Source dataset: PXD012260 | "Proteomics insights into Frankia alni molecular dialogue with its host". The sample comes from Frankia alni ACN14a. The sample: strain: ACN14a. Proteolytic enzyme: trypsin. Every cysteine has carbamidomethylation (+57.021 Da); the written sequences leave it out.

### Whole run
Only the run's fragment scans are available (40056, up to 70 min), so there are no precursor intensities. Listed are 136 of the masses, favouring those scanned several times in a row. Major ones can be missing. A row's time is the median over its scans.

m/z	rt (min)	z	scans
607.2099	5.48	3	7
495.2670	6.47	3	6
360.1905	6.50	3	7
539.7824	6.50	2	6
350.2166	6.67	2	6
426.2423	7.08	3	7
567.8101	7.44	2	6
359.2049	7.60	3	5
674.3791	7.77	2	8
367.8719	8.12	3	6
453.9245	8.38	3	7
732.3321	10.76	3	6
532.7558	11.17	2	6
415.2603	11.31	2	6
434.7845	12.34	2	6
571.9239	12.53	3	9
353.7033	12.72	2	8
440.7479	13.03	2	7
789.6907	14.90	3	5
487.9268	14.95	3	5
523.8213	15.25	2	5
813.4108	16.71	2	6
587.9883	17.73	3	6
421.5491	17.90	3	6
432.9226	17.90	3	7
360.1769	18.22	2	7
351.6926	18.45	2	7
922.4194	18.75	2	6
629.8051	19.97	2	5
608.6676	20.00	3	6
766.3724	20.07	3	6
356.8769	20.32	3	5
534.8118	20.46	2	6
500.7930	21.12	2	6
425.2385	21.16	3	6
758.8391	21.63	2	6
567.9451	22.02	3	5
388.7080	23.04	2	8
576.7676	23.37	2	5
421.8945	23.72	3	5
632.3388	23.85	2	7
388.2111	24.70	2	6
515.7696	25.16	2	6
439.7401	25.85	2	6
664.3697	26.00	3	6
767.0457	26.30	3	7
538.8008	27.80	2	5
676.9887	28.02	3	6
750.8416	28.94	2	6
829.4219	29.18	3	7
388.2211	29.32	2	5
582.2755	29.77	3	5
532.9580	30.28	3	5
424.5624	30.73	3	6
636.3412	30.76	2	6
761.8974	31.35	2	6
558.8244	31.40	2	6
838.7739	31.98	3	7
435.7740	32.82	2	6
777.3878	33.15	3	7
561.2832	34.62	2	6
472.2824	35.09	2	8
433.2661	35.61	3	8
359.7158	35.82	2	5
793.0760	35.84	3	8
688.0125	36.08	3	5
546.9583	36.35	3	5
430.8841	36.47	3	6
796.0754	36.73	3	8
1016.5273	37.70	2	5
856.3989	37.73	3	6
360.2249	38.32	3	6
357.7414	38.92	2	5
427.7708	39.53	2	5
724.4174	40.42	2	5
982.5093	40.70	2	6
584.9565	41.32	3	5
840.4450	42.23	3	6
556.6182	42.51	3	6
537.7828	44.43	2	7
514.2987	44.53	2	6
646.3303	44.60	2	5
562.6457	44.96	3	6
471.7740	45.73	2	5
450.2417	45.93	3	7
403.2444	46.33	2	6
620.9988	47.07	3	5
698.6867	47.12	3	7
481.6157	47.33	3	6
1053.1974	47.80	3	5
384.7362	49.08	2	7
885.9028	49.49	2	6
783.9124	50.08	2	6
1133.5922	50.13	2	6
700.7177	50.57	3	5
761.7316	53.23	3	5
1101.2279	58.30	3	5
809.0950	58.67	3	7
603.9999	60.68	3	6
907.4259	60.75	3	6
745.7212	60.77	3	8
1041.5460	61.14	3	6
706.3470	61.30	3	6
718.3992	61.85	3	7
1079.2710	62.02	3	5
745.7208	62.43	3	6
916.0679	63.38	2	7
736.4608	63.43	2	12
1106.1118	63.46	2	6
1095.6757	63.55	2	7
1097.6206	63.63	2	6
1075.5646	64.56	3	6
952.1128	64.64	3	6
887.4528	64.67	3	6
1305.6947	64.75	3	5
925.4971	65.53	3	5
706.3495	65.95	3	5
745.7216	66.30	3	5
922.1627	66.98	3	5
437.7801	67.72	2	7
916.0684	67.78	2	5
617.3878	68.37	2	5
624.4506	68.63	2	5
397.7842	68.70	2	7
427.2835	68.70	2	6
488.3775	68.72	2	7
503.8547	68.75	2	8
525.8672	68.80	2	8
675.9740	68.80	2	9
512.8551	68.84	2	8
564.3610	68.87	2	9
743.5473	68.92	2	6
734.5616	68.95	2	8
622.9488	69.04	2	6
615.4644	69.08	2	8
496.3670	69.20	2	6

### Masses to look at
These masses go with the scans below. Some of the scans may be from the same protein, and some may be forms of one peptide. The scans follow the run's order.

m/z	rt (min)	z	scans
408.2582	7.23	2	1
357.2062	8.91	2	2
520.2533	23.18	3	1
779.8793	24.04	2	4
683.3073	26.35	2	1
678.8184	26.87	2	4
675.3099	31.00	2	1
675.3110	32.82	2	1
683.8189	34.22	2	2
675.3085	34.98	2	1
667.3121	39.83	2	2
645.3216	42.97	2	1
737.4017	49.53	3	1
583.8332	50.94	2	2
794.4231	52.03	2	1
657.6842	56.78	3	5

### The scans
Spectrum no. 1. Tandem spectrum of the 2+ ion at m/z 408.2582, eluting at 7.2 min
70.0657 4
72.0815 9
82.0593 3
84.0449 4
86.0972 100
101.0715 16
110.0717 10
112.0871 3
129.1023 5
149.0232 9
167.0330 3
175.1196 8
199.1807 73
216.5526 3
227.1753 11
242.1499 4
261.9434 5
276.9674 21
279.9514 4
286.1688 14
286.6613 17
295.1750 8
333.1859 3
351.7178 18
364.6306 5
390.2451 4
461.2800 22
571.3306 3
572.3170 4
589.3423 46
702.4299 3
Top candidate: ILQASRK
Confidence in the match: 80%
Source protein: Signal recognition particle protein (ffh, Q0RDP1), if the peptide is right
Peak identities:
84.0449: immonium Q-NH3
86.0972: immonium L/I
101.0715: immonium Q
112.0871: immonium R-NH3
129.1023: y1-H2O
199.1807: a2
227.1753: b2
242.1499: int(LQ)
286.1688: y5-H2O²⁺
286.6613: y5-NH3²⁺
295.1750: y5²⁺
351.7178: y6²⁺
390.2451: y3
461.2800: y4
571.3306: y5-H2O
572.3170: y5-NH3
589.3423: y5
702.4299: y6

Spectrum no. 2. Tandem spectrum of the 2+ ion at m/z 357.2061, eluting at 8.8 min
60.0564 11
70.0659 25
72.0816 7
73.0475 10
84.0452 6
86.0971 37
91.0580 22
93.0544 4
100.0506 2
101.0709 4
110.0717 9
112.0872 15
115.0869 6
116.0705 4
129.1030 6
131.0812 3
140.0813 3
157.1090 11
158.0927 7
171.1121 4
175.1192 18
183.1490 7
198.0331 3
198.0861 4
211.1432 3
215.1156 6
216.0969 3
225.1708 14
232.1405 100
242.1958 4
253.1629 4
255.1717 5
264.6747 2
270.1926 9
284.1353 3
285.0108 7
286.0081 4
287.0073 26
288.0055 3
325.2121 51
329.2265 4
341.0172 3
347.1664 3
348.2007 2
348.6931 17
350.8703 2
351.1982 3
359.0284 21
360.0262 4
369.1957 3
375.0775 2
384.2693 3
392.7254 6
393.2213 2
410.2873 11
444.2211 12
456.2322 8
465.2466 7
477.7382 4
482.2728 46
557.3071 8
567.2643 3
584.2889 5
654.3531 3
Top candidate: no confident match

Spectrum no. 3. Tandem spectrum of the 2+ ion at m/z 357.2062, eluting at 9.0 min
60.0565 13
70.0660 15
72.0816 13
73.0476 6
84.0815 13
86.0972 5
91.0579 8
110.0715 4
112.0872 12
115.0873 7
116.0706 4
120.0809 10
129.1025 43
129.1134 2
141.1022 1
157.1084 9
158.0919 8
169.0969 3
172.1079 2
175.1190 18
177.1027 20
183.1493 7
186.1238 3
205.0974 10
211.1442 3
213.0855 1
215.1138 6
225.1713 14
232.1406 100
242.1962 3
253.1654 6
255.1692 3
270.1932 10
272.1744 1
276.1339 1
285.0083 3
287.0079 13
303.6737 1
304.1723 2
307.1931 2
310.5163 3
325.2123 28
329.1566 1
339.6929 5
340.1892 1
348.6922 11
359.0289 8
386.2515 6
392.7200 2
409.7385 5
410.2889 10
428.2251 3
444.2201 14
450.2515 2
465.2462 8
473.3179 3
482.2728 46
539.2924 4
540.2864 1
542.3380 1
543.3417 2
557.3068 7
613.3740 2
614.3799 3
Top candidate: none found

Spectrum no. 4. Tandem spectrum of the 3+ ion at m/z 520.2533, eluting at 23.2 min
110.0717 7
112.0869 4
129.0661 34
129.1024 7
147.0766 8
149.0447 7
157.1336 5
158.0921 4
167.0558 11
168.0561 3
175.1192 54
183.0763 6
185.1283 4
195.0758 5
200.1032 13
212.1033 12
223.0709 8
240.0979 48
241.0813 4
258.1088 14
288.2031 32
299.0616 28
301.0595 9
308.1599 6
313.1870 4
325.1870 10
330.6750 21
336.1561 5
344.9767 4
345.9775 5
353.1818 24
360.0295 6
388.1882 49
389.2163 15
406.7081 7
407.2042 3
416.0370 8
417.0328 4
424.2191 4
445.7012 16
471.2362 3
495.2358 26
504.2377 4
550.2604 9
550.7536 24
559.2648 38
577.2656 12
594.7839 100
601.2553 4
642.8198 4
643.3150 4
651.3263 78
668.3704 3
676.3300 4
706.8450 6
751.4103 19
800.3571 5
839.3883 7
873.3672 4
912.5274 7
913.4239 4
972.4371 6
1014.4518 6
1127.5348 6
Top candidate: EQLAQVDDRDVDR
Confidence in the match: 99%
Source protein: Signal recognition particle protein (ffh, Q0RDP1)
Peak identities:
112.0869: immonium R-NH3
157.1336: int(LA-CO)
158.0921: y1-NH3
175.1192: y1
185.1283: int(LA)
200.1032: int(AQ)
240.0979: b2-H2O
241.0813: b2-NH3
258.1088: b2
313.1870: int(QLA)
330.6750: y5²⁺
353.1818: b3-H2O
388.1882: y6²⁺
389.2163: y3
424.2191: b4-H2O
445.7012: y7²⁺
495.2358: y8²⁺
504.2377: y4
550.2604: y9-H2O²⁺
550.7536: y9-NH3²⁺
559.2648: y9²⁺
577.2656: b10-NH3²⁺
594.7839: y10²⁺
643.3150: y5-NH3
651.3263: y11²⁺
706.8450: y12-NH3²⁺
873.3672: y7-NH3
972.4371: y8-NH3

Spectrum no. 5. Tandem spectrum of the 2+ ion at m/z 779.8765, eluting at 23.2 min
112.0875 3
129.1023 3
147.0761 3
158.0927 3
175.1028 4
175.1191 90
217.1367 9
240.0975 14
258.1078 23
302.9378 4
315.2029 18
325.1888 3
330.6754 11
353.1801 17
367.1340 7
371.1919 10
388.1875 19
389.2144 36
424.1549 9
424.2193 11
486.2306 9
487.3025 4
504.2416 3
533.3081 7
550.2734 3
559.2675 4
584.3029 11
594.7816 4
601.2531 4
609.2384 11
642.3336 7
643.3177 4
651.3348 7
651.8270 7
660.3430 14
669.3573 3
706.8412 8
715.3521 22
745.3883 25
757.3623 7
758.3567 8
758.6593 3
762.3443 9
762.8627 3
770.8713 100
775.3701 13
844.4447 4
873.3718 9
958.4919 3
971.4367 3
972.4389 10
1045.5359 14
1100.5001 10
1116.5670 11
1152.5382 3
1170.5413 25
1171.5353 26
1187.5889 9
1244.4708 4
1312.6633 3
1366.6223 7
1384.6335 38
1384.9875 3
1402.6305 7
Same neutral mass as scan 4, at another charge and at about the same time. The peaks in common include that scan's b2, y1, y3, y4, y6²⁺, y9²⁺ and y10²⁺.
Top candidate: EQLAQVDDRDVDR
Confidence in the match: 99%
Source protein: Signal recognition particle protein (ffh, Q0RDP1)
Peak identities:
112.0875: immonium R-NH3
158.0927: y1-NH3
175.1191: y1
240.0975: b2-H2O
258.1078: b2
353.1801: b3-H2O
371.1919: b3
388.1875: y6²⁺
389.2144: y3
424.2193: b4-H2O
486.2306: y4-H2O
504.2416: y4
559.2675: y9²⁺
594.7816: y10²⁺
642.3336: y5-H2O
643.3177: y5-NH3
660.3430: y5
669.3573: b6
706.8412: y12-NH3²⁺
715.3521: y12²⁺
757.3623: y6-H2O
770.8713: precursor-H2O²⁺
775.3701: y6
873.3718: y7-NH3
972.4389: y8-NH3
1100.5001: y9-NH3
1152.5382: b10-H2O
1170.5413: b10
1171.5353: y10-NH3
1366.6223: b12-H2O
1384.6335: b12

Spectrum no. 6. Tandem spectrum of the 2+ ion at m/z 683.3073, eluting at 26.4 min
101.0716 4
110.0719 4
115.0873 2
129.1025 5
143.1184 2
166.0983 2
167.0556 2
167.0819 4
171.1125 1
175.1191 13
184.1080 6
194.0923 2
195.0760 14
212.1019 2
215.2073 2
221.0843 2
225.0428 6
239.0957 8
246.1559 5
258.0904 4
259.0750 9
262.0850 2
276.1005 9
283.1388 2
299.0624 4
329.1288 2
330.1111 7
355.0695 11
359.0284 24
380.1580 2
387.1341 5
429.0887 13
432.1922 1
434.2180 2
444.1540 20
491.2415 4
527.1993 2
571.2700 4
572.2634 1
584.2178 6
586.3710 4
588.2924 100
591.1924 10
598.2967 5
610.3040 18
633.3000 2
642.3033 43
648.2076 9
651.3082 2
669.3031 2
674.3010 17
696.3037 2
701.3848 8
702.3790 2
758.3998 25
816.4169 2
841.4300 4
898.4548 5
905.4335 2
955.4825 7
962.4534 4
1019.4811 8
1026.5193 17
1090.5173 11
Top candidate: QM[Oxidation]AGGM[Oxidation]GLPGGMAR
Confidence in the match: 99%
Source protein: Signal recognition particle protein (ffh, Q0RDP1)
Peak identities:
101.0716: a1
143.1184: int(GL-CO)
171.1125: int(GL)
175.1191: y1
212.1019: b2-CH4SO
246.1559: y2
258.0904: b2-H2O
259.0750: b2-NH3
262.0850: int(GGM[Oxidation])
276.1005: b2
283.1388: b3-CH4SO
329.1288: b3-H2O
330.1111: b3-NH3
387.1341: b4-NH3
434.2180: y4
444.1540: b5-NH3
491.2415: y5
571.2700: y6-NH3
588.2924: y6
591.1924: b6-NH3
648.2076: b7-NH3
651.3082: precursor-CH4SO²⁺
674.3010: precursor-H2O²⁺
701.3848: y7
758.3998: y8
841.4300: y9-CH4SO
898.4548: y10-CH4SO
905.4335: y9
955.4825: y11-CH4SO
962.4534: y10
1019.4811: y11
1026.5193: y12-CH4SO
1090.5173: y12

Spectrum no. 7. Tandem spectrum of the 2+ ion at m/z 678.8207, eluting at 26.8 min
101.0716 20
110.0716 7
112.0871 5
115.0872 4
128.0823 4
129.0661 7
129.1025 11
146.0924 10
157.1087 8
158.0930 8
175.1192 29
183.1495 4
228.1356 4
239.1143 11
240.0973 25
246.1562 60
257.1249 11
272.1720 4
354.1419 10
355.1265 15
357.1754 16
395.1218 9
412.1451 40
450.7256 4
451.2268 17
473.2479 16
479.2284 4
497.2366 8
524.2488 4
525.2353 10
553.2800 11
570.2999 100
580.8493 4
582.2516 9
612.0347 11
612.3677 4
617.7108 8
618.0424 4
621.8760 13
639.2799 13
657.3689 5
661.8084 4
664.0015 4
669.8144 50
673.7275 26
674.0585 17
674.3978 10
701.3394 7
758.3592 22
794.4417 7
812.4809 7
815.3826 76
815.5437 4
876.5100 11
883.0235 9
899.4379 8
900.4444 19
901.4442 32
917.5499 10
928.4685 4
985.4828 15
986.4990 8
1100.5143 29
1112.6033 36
Top candidate: QQDGLGGMPPGGSR
Confidence in the match: 99%
Source protein: Signal recognition particle protein (ffh, Q0RDP1)
Peak identities:
101.0716: a1
112.0871: immonium R-NH3
157.1087: y1-H2O
158.0930: y1-NH3
175.1192: y1
228.1356: int(GLG)
239.1143: b2-H2O
240.0973: b2-NH3
257.1249: b2
354.1419: b3-H2O
355.1265: b3-NH3
412.1451: b4-NH3
473.2479: y5
524.2488: b5-H2O
525.2353: b5-NH3
570.2999: y6
582.2516: b6-NH3
639.2799: b7-NH3
669.8144: precursor-H2O²⁺
701.3394: y7
758.3592: y8
815.3826: y9
928.4685: y10
985.4828: y11
1100.5143: y12

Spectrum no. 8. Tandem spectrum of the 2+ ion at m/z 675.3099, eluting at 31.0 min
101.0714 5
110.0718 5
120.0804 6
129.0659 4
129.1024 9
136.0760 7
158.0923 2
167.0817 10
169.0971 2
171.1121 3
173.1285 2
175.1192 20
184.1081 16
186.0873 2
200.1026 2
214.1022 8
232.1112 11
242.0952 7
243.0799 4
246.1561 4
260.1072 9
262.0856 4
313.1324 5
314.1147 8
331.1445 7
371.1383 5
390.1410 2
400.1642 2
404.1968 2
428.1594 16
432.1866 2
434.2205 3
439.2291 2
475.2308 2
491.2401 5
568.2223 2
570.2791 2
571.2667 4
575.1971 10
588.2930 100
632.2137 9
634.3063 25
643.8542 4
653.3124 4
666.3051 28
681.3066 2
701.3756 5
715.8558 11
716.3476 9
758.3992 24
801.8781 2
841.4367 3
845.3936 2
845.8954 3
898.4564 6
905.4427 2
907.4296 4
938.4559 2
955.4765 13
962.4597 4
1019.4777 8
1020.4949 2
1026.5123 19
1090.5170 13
Against scan 6, this peptide measures about 15.99 Da lighter. Recurring here: that scan's y5, y6, y7, y8, y9, y10, y11 and y12. Moved by the same mass: that scan's b2 to 260.1072.
Top candidate: QMAGGM[Oxidation]GLPGGMAR
Confidence in the match: 99%
Source protein: Signal recognition particle protein (ffh, Q0RDP1)
Peak identities:
101.0714: a1
129.0659: int(AG)
158.0923: y1-NH3
171.1121: int(GL)
175.1192: y1
186.0873: int(AGG)
232.1112: a2
242.0952: b2-H2O
243.0799: b2-NH3
246.1561: y2
260.1072: b2
262.0856: int(GGM[Oxidation])
313.1324: b3-H2O
314.1147: b3-NH3
331.1445: b3
371.1383: b4-NH3
428.1594: b5-NH3
434.2205: y4
491.2401: y5
571.2667: y6-NH3
575.1971: b6-NH3
588.2930: y6
632.2137: b7-NH3
666.3051: precursor-H2O²⁺
701.3756: y7
758.3992: y8
841.4367: y9-CH4SO
898.4564: y10-CH4SO
905.4427: y9
955.4765: y11-CH4SO
962.4597: y10
1019.4777: y11
1026.5123: y12-CH4SO
1090.5170: y12

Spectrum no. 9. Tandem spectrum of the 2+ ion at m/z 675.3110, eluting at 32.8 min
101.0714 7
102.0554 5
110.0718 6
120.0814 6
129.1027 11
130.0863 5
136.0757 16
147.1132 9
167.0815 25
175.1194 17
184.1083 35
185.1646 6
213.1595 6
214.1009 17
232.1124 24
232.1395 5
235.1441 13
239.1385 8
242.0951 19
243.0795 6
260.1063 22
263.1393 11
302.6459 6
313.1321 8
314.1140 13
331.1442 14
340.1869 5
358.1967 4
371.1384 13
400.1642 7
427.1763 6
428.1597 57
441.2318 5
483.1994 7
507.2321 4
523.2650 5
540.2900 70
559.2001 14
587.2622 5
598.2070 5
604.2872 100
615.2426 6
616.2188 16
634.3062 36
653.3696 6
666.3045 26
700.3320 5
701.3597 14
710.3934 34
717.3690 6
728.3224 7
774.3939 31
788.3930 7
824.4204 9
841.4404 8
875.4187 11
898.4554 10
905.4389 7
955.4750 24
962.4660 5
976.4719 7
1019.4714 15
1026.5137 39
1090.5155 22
The same precursor as scan 8, but 2 min later. A modification may sit on another residue here, which would move the fragments between the two sites. The peaks in common include that scan's b2, b3, y1, y9, y10, y11 and y12.
Top candidate: QMAGGMGLPGGM[Oxidation]AR
Confidence in the match: 99%
Source protein: Signal recognition particle protein (ffh, Q0RDP1)
Peak identities:
101.0714: a1
175.1194: y1
232.1124: a2
242.0951: b2-H2O
243.0795: b2-NH3
260.1063: b2
313.1321: b3-H2O
314.1140: b3-NH3
331.1442: b3
371.1384: b4-NH3
427.1763: b5-H2O
428.1597: b5-NH3
507.2321: y5
540.2900: y6-CH4SO
559.2001: b6-NH3
587.2622: y6-NH3
604.2872: y6
615.2426: b7-H2O
616.2188: b7-NH3
653.3696: y7-CH4SO
666.3045: precursor-H2O²⁺
710.3934: y8-CH4SO
717.3690: y7
728.3224: b8-H2O
774.3939: y8
841.4404: y9-CH4SO
898.4554: y10-CH4SO
905.4389: y9
955.4750: y11-CH4SO
962.4660: y10
1019.4714: y11
1026.5137: y12-CH4SO
1090.5155: y12

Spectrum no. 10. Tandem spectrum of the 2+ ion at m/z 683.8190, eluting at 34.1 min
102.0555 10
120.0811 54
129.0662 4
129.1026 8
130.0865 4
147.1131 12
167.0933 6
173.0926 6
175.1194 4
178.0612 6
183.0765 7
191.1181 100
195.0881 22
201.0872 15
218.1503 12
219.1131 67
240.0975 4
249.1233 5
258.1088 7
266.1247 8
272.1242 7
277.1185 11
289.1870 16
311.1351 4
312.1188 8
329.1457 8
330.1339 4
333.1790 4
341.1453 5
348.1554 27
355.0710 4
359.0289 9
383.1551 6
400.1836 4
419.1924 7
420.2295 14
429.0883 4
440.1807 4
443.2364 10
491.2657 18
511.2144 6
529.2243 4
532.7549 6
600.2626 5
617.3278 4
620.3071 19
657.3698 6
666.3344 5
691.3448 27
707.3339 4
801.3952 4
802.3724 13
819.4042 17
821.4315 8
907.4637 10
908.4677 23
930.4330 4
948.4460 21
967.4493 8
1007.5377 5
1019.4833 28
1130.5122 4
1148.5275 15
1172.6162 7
Top candidate: AFEAEQAEAMAAK
Confidence in the match: 99%
Source protein: Signal recognition particle protein (ffh, Q0RDP1)
Peak identities:
102.0555: immonium E
120.0811: immonium F
129.1026: y1-H2O
130.0865: y1-NH3
147.1131: y1
173.0926: int(EA-CO)
183.0765: int(EA-H2O)
191.1181: a2
201.0872: int(EA)
218.1503: y2
219.1131: b2
249.1233: int(FE-CO)
272.1242: int(AEA)
277.1185: int(FE)
289.1870: y3
311.1351: int(AEQ-H2O)
329.1457: int(AEQ)
348.1554: b3
400.1836: int(AEQA)
419.1924: b4
420.2295: y4
491.2657: y5
620.3071: y6
691.3448: y7
801.3952: y8-H2O
802.3724: y8-NH3
819.4042: y8
930.4330: y9-H2O
948.4460: y9
1019.4833: y10
1130.5122: y11-H2O
1148.5275: y11
Likely also present: AGETVSYTLPNGR/2 at m/z 682.84, with b2 129.0662, y1 175.1194, b3 258.1088, y4 443.2364, y6 657.3698, y8 907.4637

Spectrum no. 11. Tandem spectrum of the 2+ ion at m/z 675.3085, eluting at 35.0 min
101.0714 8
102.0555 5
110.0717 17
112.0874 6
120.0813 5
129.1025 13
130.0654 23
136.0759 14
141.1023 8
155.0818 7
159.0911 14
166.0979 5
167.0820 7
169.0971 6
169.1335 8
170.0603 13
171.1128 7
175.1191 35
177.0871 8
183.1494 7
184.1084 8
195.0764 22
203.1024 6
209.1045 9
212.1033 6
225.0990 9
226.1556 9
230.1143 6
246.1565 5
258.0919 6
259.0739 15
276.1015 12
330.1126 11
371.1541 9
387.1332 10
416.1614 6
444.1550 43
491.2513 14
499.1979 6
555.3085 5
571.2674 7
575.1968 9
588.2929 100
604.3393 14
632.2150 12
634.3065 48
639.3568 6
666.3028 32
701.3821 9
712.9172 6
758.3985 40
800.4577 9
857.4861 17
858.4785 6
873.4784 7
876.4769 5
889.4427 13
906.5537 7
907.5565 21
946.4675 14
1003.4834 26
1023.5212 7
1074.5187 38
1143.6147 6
The same precursor as scan 8, but 4 min later. A modification may sit on another residue here, which would move the fragments between the two sites. Recurring here: scan 8's y1, y2, y6, y7 and y8.
Top candidate: QM[Oxidation]AGGMGLPGGMAR
Confidence in the match: 99%
Source protein: Signal recognition particle protein (ffh, Q0RDP1)
Peak identities:
101.0714: a1
112.0874: immonium R-NH3
155.0818: int(PG)
171.1128: int(GL)
175.1191: y1
212.1033: b2-CH4SO
246.1565: y2
258.0919: b2-H2O
259.0739: b2-NH3
276.1015: b2
330.1126: b3-NH3
387.1332: b4-NH3
444.1550: b5-NH3
571.2674: y6-NH3
575.1968: b6-NH3
588.2929: y6
632.2150: b7-NH3
666.3028: precursor-H2O²⁺
701.3821: y7
758.3985: y8
889.4427: y9
946.4675: y10
1003.4834: y11
1074.5187: y12

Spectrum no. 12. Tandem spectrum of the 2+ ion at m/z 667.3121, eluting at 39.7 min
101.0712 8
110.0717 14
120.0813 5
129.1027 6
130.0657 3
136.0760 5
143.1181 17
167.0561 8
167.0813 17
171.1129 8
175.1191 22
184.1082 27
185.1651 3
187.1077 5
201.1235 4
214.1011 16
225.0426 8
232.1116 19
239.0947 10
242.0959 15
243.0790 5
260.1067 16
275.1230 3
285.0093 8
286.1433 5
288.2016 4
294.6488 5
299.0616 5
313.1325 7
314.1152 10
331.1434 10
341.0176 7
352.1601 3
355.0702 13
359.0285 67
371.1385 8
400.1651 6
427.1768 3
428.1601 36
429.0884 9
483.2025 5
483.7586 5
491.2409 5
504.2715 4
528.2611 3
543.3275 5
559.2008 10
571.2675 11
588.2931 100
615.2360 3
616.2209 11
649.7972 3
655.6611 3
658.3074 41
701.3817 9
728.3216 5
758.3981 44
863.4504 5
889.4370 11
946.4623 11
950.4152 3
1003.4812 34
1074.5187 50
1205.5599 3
Relative to scan 11, this peptide measures about 15.99 Da lighter. The peaks in common include that scan's y1, y6, y7, y8, y9, y10, y11 and y12. Shifted by that mass: scan 11's b2 to 260.1067.
Top candidate: QMAGGMGLPGGMAR
Confidence in the match: 99%
Source protein: Signal recognition particle protein (ffh, Q0RDP1)
Peak identities:
101.0712: a1
143.1181: int(GL-CO)
171.1129: int(GL)
175.1191: y1
232.1116: a2
242.0959: b2-H2O
243.0790: b2-NH3
260.1067: b2
313.1325: b3-H2O
314.1152: b3-NH3
331.1434: b3
371.1385: b4-NH3
427.1768: b5-H2O
428.1601: b5-NH3
491.2409: y5
559.2008: b6-NH3
571.2675: y6-NH3
588.2931: y6
615.2360: b7-H2O
616.2209: b7-NH3
658.3074: precursor-H2O²⁺
701.3817: y7
728.3216: b8-H2O
758.3981: y8
889.4370: y9
946.4623: y10
1003.4812: y11
1074.5187: y12
1205.5599: y13

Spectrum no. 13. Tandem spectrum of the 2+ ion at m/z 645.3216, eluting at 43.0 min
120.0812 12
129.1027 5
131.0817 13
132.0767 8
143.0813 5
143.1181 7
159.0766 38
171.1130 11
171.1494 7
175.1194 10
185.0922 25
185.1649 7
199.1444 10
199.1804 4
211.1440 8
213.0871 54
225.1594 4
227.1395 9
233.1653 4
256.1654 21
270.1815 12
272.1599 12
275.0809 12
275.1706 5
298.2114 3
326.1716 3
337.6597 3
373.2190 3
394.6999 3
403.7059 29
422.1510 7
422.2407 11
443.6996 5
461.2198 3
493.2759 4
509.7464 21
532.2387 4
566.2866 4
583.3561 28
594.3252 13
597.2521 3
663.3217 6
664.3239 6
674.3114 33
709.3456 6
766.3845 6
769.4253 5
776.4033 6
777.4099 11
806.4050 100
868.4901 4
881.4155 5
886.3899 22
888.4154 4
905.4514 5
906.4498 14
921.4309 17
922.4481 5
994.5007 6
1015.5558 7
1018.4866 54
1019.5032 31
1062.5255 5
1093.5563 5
Top candidate: SALPDPDTAFGAK
Confidence in the match: 99%
Source protein: Uncharacterized protein (FRAAL6644, Q0RBB9)
Peak identities:
120.0812: immonium F
129.1027: y1-H2O
131.0817: a2
159.0766: b2
185.0922: int(PD-CO)
211.1440: int(LP)
213.0871: int(PD)
272.1599: b3
275.1706: y3
326.1716: int(LPD)
394.6999: y8-H2O²⁺
403.7059: y8²⁺
422.2407: y4
461.2198: y9²⁺
493.2759: y5
509.7464: y10²⁺
532.2387: int(PDTAF)
566.2866: y11²⁺
594.3252: y6
597.2521: int(PDPDTA)
709.3456: y7
806.4050: y8
921.4309: y9
1018.4866: y10

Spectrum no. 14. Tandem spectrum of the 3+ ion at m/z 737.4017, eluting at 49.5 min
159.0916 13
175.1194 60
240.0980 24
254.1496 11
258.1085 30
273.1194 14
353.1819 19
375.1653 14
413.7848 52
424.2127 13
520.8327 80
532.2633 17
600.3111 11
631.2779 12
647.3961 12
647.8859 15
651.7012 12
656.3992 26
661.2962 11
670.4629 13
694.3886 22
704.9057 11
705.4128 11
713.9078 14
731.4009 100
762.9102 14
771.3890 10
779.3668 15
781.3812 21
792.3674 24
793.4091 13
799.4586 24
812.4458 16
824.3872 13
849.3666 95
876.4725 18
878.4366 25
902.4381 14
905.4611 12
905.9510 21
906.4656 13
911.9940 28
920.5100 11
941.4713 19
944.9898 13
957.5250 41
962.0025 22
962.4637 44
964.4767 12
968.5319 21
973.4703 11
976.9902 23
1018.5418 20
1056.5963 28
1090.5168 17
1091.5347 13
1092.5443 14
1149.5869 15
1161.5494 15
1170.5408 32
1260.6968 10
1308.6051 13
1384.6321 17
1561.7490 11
Against scan 5, this peptide measures about 651.44 Da heavier. Shared peaks include that scan's b2, b10, b12 and y1. Moved by the same mass, divided by the ion's charge: that scan's y6²⁺ to 713.9078 (y12²⁺ here), y10²⁺ to 920.5100 (y16²⁺ here).
Top candidate: EQLAQVDDRDVDRVVAIIR
Confidence in the match: 99%
Source protein: Signal recognition particle protein (ffh, Q0RDP1)
Peak identities:
175.1194: y1
240.0980: b2-H2O
258.1085: b2
353.1819: b3-H2O
413.7848: y7²⁺
520.8327: y9²⁺
647.3961: y11-H2O²⁺
647.8859: y11-NH3²⁺
651.7012: y17³⁺
656.3992: y11²⁺
670.4629: y6
694.3886: y18³⁺
704.9057: y12-H2O²⁺
705.4128: y12-H2O²⁺+i
713.9078: y12²⁺
731.4009: precursor-H2O³⁺
762.9102: y13-NH3²⁺
812.4458: y14-NH3²⁺
876.4725: y15-NH3²⁺
905.4611: b16²⁺
911.9940: y16-NH3²⁺
920.5100: y16²⁺
962.0025: b17²⁺
968.5319: y17-NH3²⁺
1018.5418: b18²⁺
1170.5408: b10
1384.6321: b12

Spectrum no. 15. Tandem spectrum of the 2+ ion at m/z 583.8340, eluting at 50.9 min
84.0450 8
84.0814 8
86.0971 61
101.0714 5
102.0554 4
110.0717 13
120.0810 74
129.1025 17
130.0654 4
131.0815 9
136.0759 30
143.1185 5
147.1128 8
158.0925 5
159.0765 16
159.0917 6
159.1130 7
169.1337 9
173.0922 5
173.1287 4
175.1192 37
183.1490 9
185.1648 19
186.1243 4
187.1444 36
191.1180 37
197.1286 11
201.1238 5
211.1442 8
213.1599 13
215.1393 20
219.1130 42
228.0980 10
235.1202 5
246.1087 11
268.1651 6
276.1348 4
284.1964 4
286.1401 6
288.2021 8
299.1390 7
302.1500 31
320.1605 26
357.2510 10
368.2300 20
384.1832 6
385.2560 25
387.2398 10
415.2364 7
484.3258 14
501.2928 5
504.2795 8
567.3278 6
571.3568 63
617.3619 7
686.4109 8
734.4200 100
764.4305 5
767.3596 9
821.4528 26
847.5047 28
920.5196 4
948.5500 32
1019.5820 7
Top candidate: FATLYSVPLR
Confidence in the match: 99%
Source protein: Uncharacterized protein (FRAAL6644, Q0RBB9)
Peak identities:
86.0971: immonium L/I
120.0810: immonium F
136.0759: immonium Y
158.0925: y1-NH3
169.1337: int(VP-CO)
173.0922: int(AT)
175.1192: y1
183.1490: int(PL-CO)
187.1444: int(TL-CO)
191.1180: a2
197.1286: int(VP)
211.1442: int(PL)
215.1393: int(TL)
219.1130: b2
288.2021: y2
302.1500: b3-H2O
320.1605: b3
368.2300: y3-NH3
385.2560: y3
415.2364: b4-H2O
484.3258: y4
501.2928: y9-H2O²⁺
571.3568: y5
734.4200: y6
847.5047: y7
948.5500: y8
1019.5820: y9

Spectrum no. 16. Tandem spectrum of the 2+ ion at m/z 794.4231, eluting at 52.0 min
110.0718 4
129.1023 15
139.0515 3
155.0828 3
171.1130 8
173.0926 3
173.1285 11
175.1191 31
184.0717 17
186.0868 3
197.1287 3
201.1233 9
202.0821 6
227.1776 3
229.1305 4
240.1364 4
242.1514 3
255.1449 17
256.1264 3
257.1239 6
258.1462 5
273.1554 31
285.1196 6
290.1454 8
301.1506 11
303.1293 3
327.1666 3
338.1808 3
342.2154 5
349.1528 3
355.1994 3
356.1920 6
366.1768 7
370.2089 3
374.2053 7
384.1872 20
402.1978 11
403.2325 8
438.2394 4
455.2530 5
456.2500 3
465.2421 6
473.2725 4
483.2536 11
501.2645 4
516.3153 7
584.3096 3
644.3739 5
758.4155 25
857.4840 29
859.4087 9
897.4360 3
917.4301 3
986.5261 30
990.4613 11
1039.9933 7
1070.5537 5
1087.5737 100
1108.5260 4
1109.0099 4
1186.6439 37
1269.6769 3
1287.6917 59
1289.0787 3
Top candidate: GSGVTVTEVNQLLDR
Confidence in the match: 99%
Source protein: Signal recognition particle protein (ffh, Q0RDP1)
Peak identities:
173.1285: int(VT-CO)
175.1191: y1
184.0717: b3-H2O
201.1233: int(VT)
202.0821: b3
227.1776: int(LL)
240.1364: int(GVT-H2O)
242.1514: int(QL)
258.1462: int(GVT)
273.1554: a4
290.1454: y2
301.1506: b4
356.1920: int(NQL)
374.2053: a5
384.1872: b5-H2O
402.1978: b5
403.2325: y3
473.2725: a6
483.2536: b6-H2O
501.2645: b6
516.3153: y4
584.3096: b7-H2O
644.3739: y5
758.4155: y6
857.4840: y7
986.5261: y8
1070.5537: y9-NH3
1087.5737: y9
1186.6439: y10
1269.6769: y11-H2O
1287.6917: y11

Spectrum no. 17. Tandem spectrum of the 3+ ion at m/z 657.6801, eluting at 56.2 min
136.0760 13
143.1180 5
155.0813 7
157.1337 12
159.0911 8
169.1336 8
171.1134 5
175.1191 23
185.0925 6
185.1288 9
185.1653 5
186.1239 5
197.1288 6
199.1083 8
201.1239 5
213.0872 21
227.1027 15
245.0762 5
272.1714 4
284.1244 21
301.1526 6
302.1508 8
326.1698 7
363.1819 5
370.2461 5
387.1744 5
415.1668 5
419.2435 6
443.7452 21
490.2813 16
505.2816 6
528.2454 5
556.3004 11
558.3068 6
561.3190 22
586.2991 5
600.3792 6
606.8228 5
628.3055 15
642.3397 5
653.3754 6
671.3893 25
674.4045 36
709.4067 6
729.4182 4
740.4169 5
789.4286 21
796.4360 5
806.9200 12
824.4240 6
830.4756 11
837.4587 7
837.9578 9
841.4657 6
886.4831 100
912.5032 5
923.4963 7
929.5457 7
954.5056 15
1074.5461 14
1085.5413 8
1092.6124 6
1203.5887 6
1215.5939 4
Top candidate: LGKAPGFPEGMPDLAALMR
Confidence in the match: 99%
Source protein: Signal recognition particle protein (ffh, Q0RDP1)
Peak identities:
143.1180: a2
155.0813: int(PG)
171.1134: b2
175.1191: y1
185.0925: int(PD-CO)
186.1239: int(GK)
199.1083: int(PE-CO)
213.0872: int(PD)
227.1027: int(PE)
284.1244: int(PEG)
302.1508: int(PGF)
326.1698: int(PDL)
370.2461: b4
415.1668: int(PEGM)
419.2435: y3
443.7452: y8²⁺
490.2813: y4
528.2454: int(PGFPE)
561.3190: y5
653.3754: b7-H2O
671.3893: b7
674.4045: y6
789.4286: y7
886.4831: y8
954.5056: b10
1074.5461: y10
1085.5413: b11
1203.5887: y11
Likely also present: ALDEMVVDGMATALPFHR/3 at m/z 658.32, with b2 185.1288, y4 556.3004, y6 740.4169, y7 841.4657, y8 912.5032, y11 1215.5939

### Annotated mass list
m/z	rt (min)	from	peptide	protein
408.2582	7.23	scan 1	ILQASRK (uncertain)	ffh, if the peptide is right
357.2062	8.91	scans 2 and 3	unknown	-
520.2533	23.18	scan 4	EQLAQVDDRDVDR	ffh
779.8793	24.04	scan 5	EQLAQVDDRDVDR	ffh
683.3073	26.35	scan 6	QM[Oxidation]AGGM[Oxidation]GLPGGMAR	ffh
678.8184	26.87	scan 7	QQDGLGGMPPGGSR	ffh
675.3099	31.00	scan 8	QMAGGM[Oxidation]GLPGGMAR	ffh
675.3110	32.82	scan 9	QMAGGMGLPGGM[Oxidation]AR	ffh
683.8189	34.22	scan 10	AFEAEQAEAMAAK	ffh
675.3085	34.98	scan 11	QM[Oxidation]AGGMGLPGGMAR	ffh
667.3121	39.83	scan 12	QMAGGMGLPGGMAR	ffh
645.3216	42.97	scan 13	SALPDPDTAFGAK	Uncharacterized protein (Q0RBB9)
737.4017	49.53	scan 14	EQLAQVDDRDVDRVVAIIR	ffh
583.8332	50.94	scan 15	FATLYSVPLR	Uncharacterized protein (Q0RBB9)
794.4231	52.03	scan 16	GSGVTVTEVNQLLDR	ffh
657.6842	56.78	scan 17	LGKAPGFPEGMPDLAALMR	ffh

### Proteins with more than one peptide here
- Scans 4, 5, 6, 7, 8, 9, 10, 11, 12, 14, 16 and 17: 7 peptides of Signal recognition particle protein (ffh, Q0RDP1). These scans cover residues 312-324, 363-381, 405-419, 429-442 and 482-514 of its 517 residues. Scan 1 may belong here too.
- Scans 13 and 15: 2 peptides of Uncharacterized protein (FRAAL6644, Q0RBB9). These scans cover residues 2-14 and 125-134 of its 143 residues.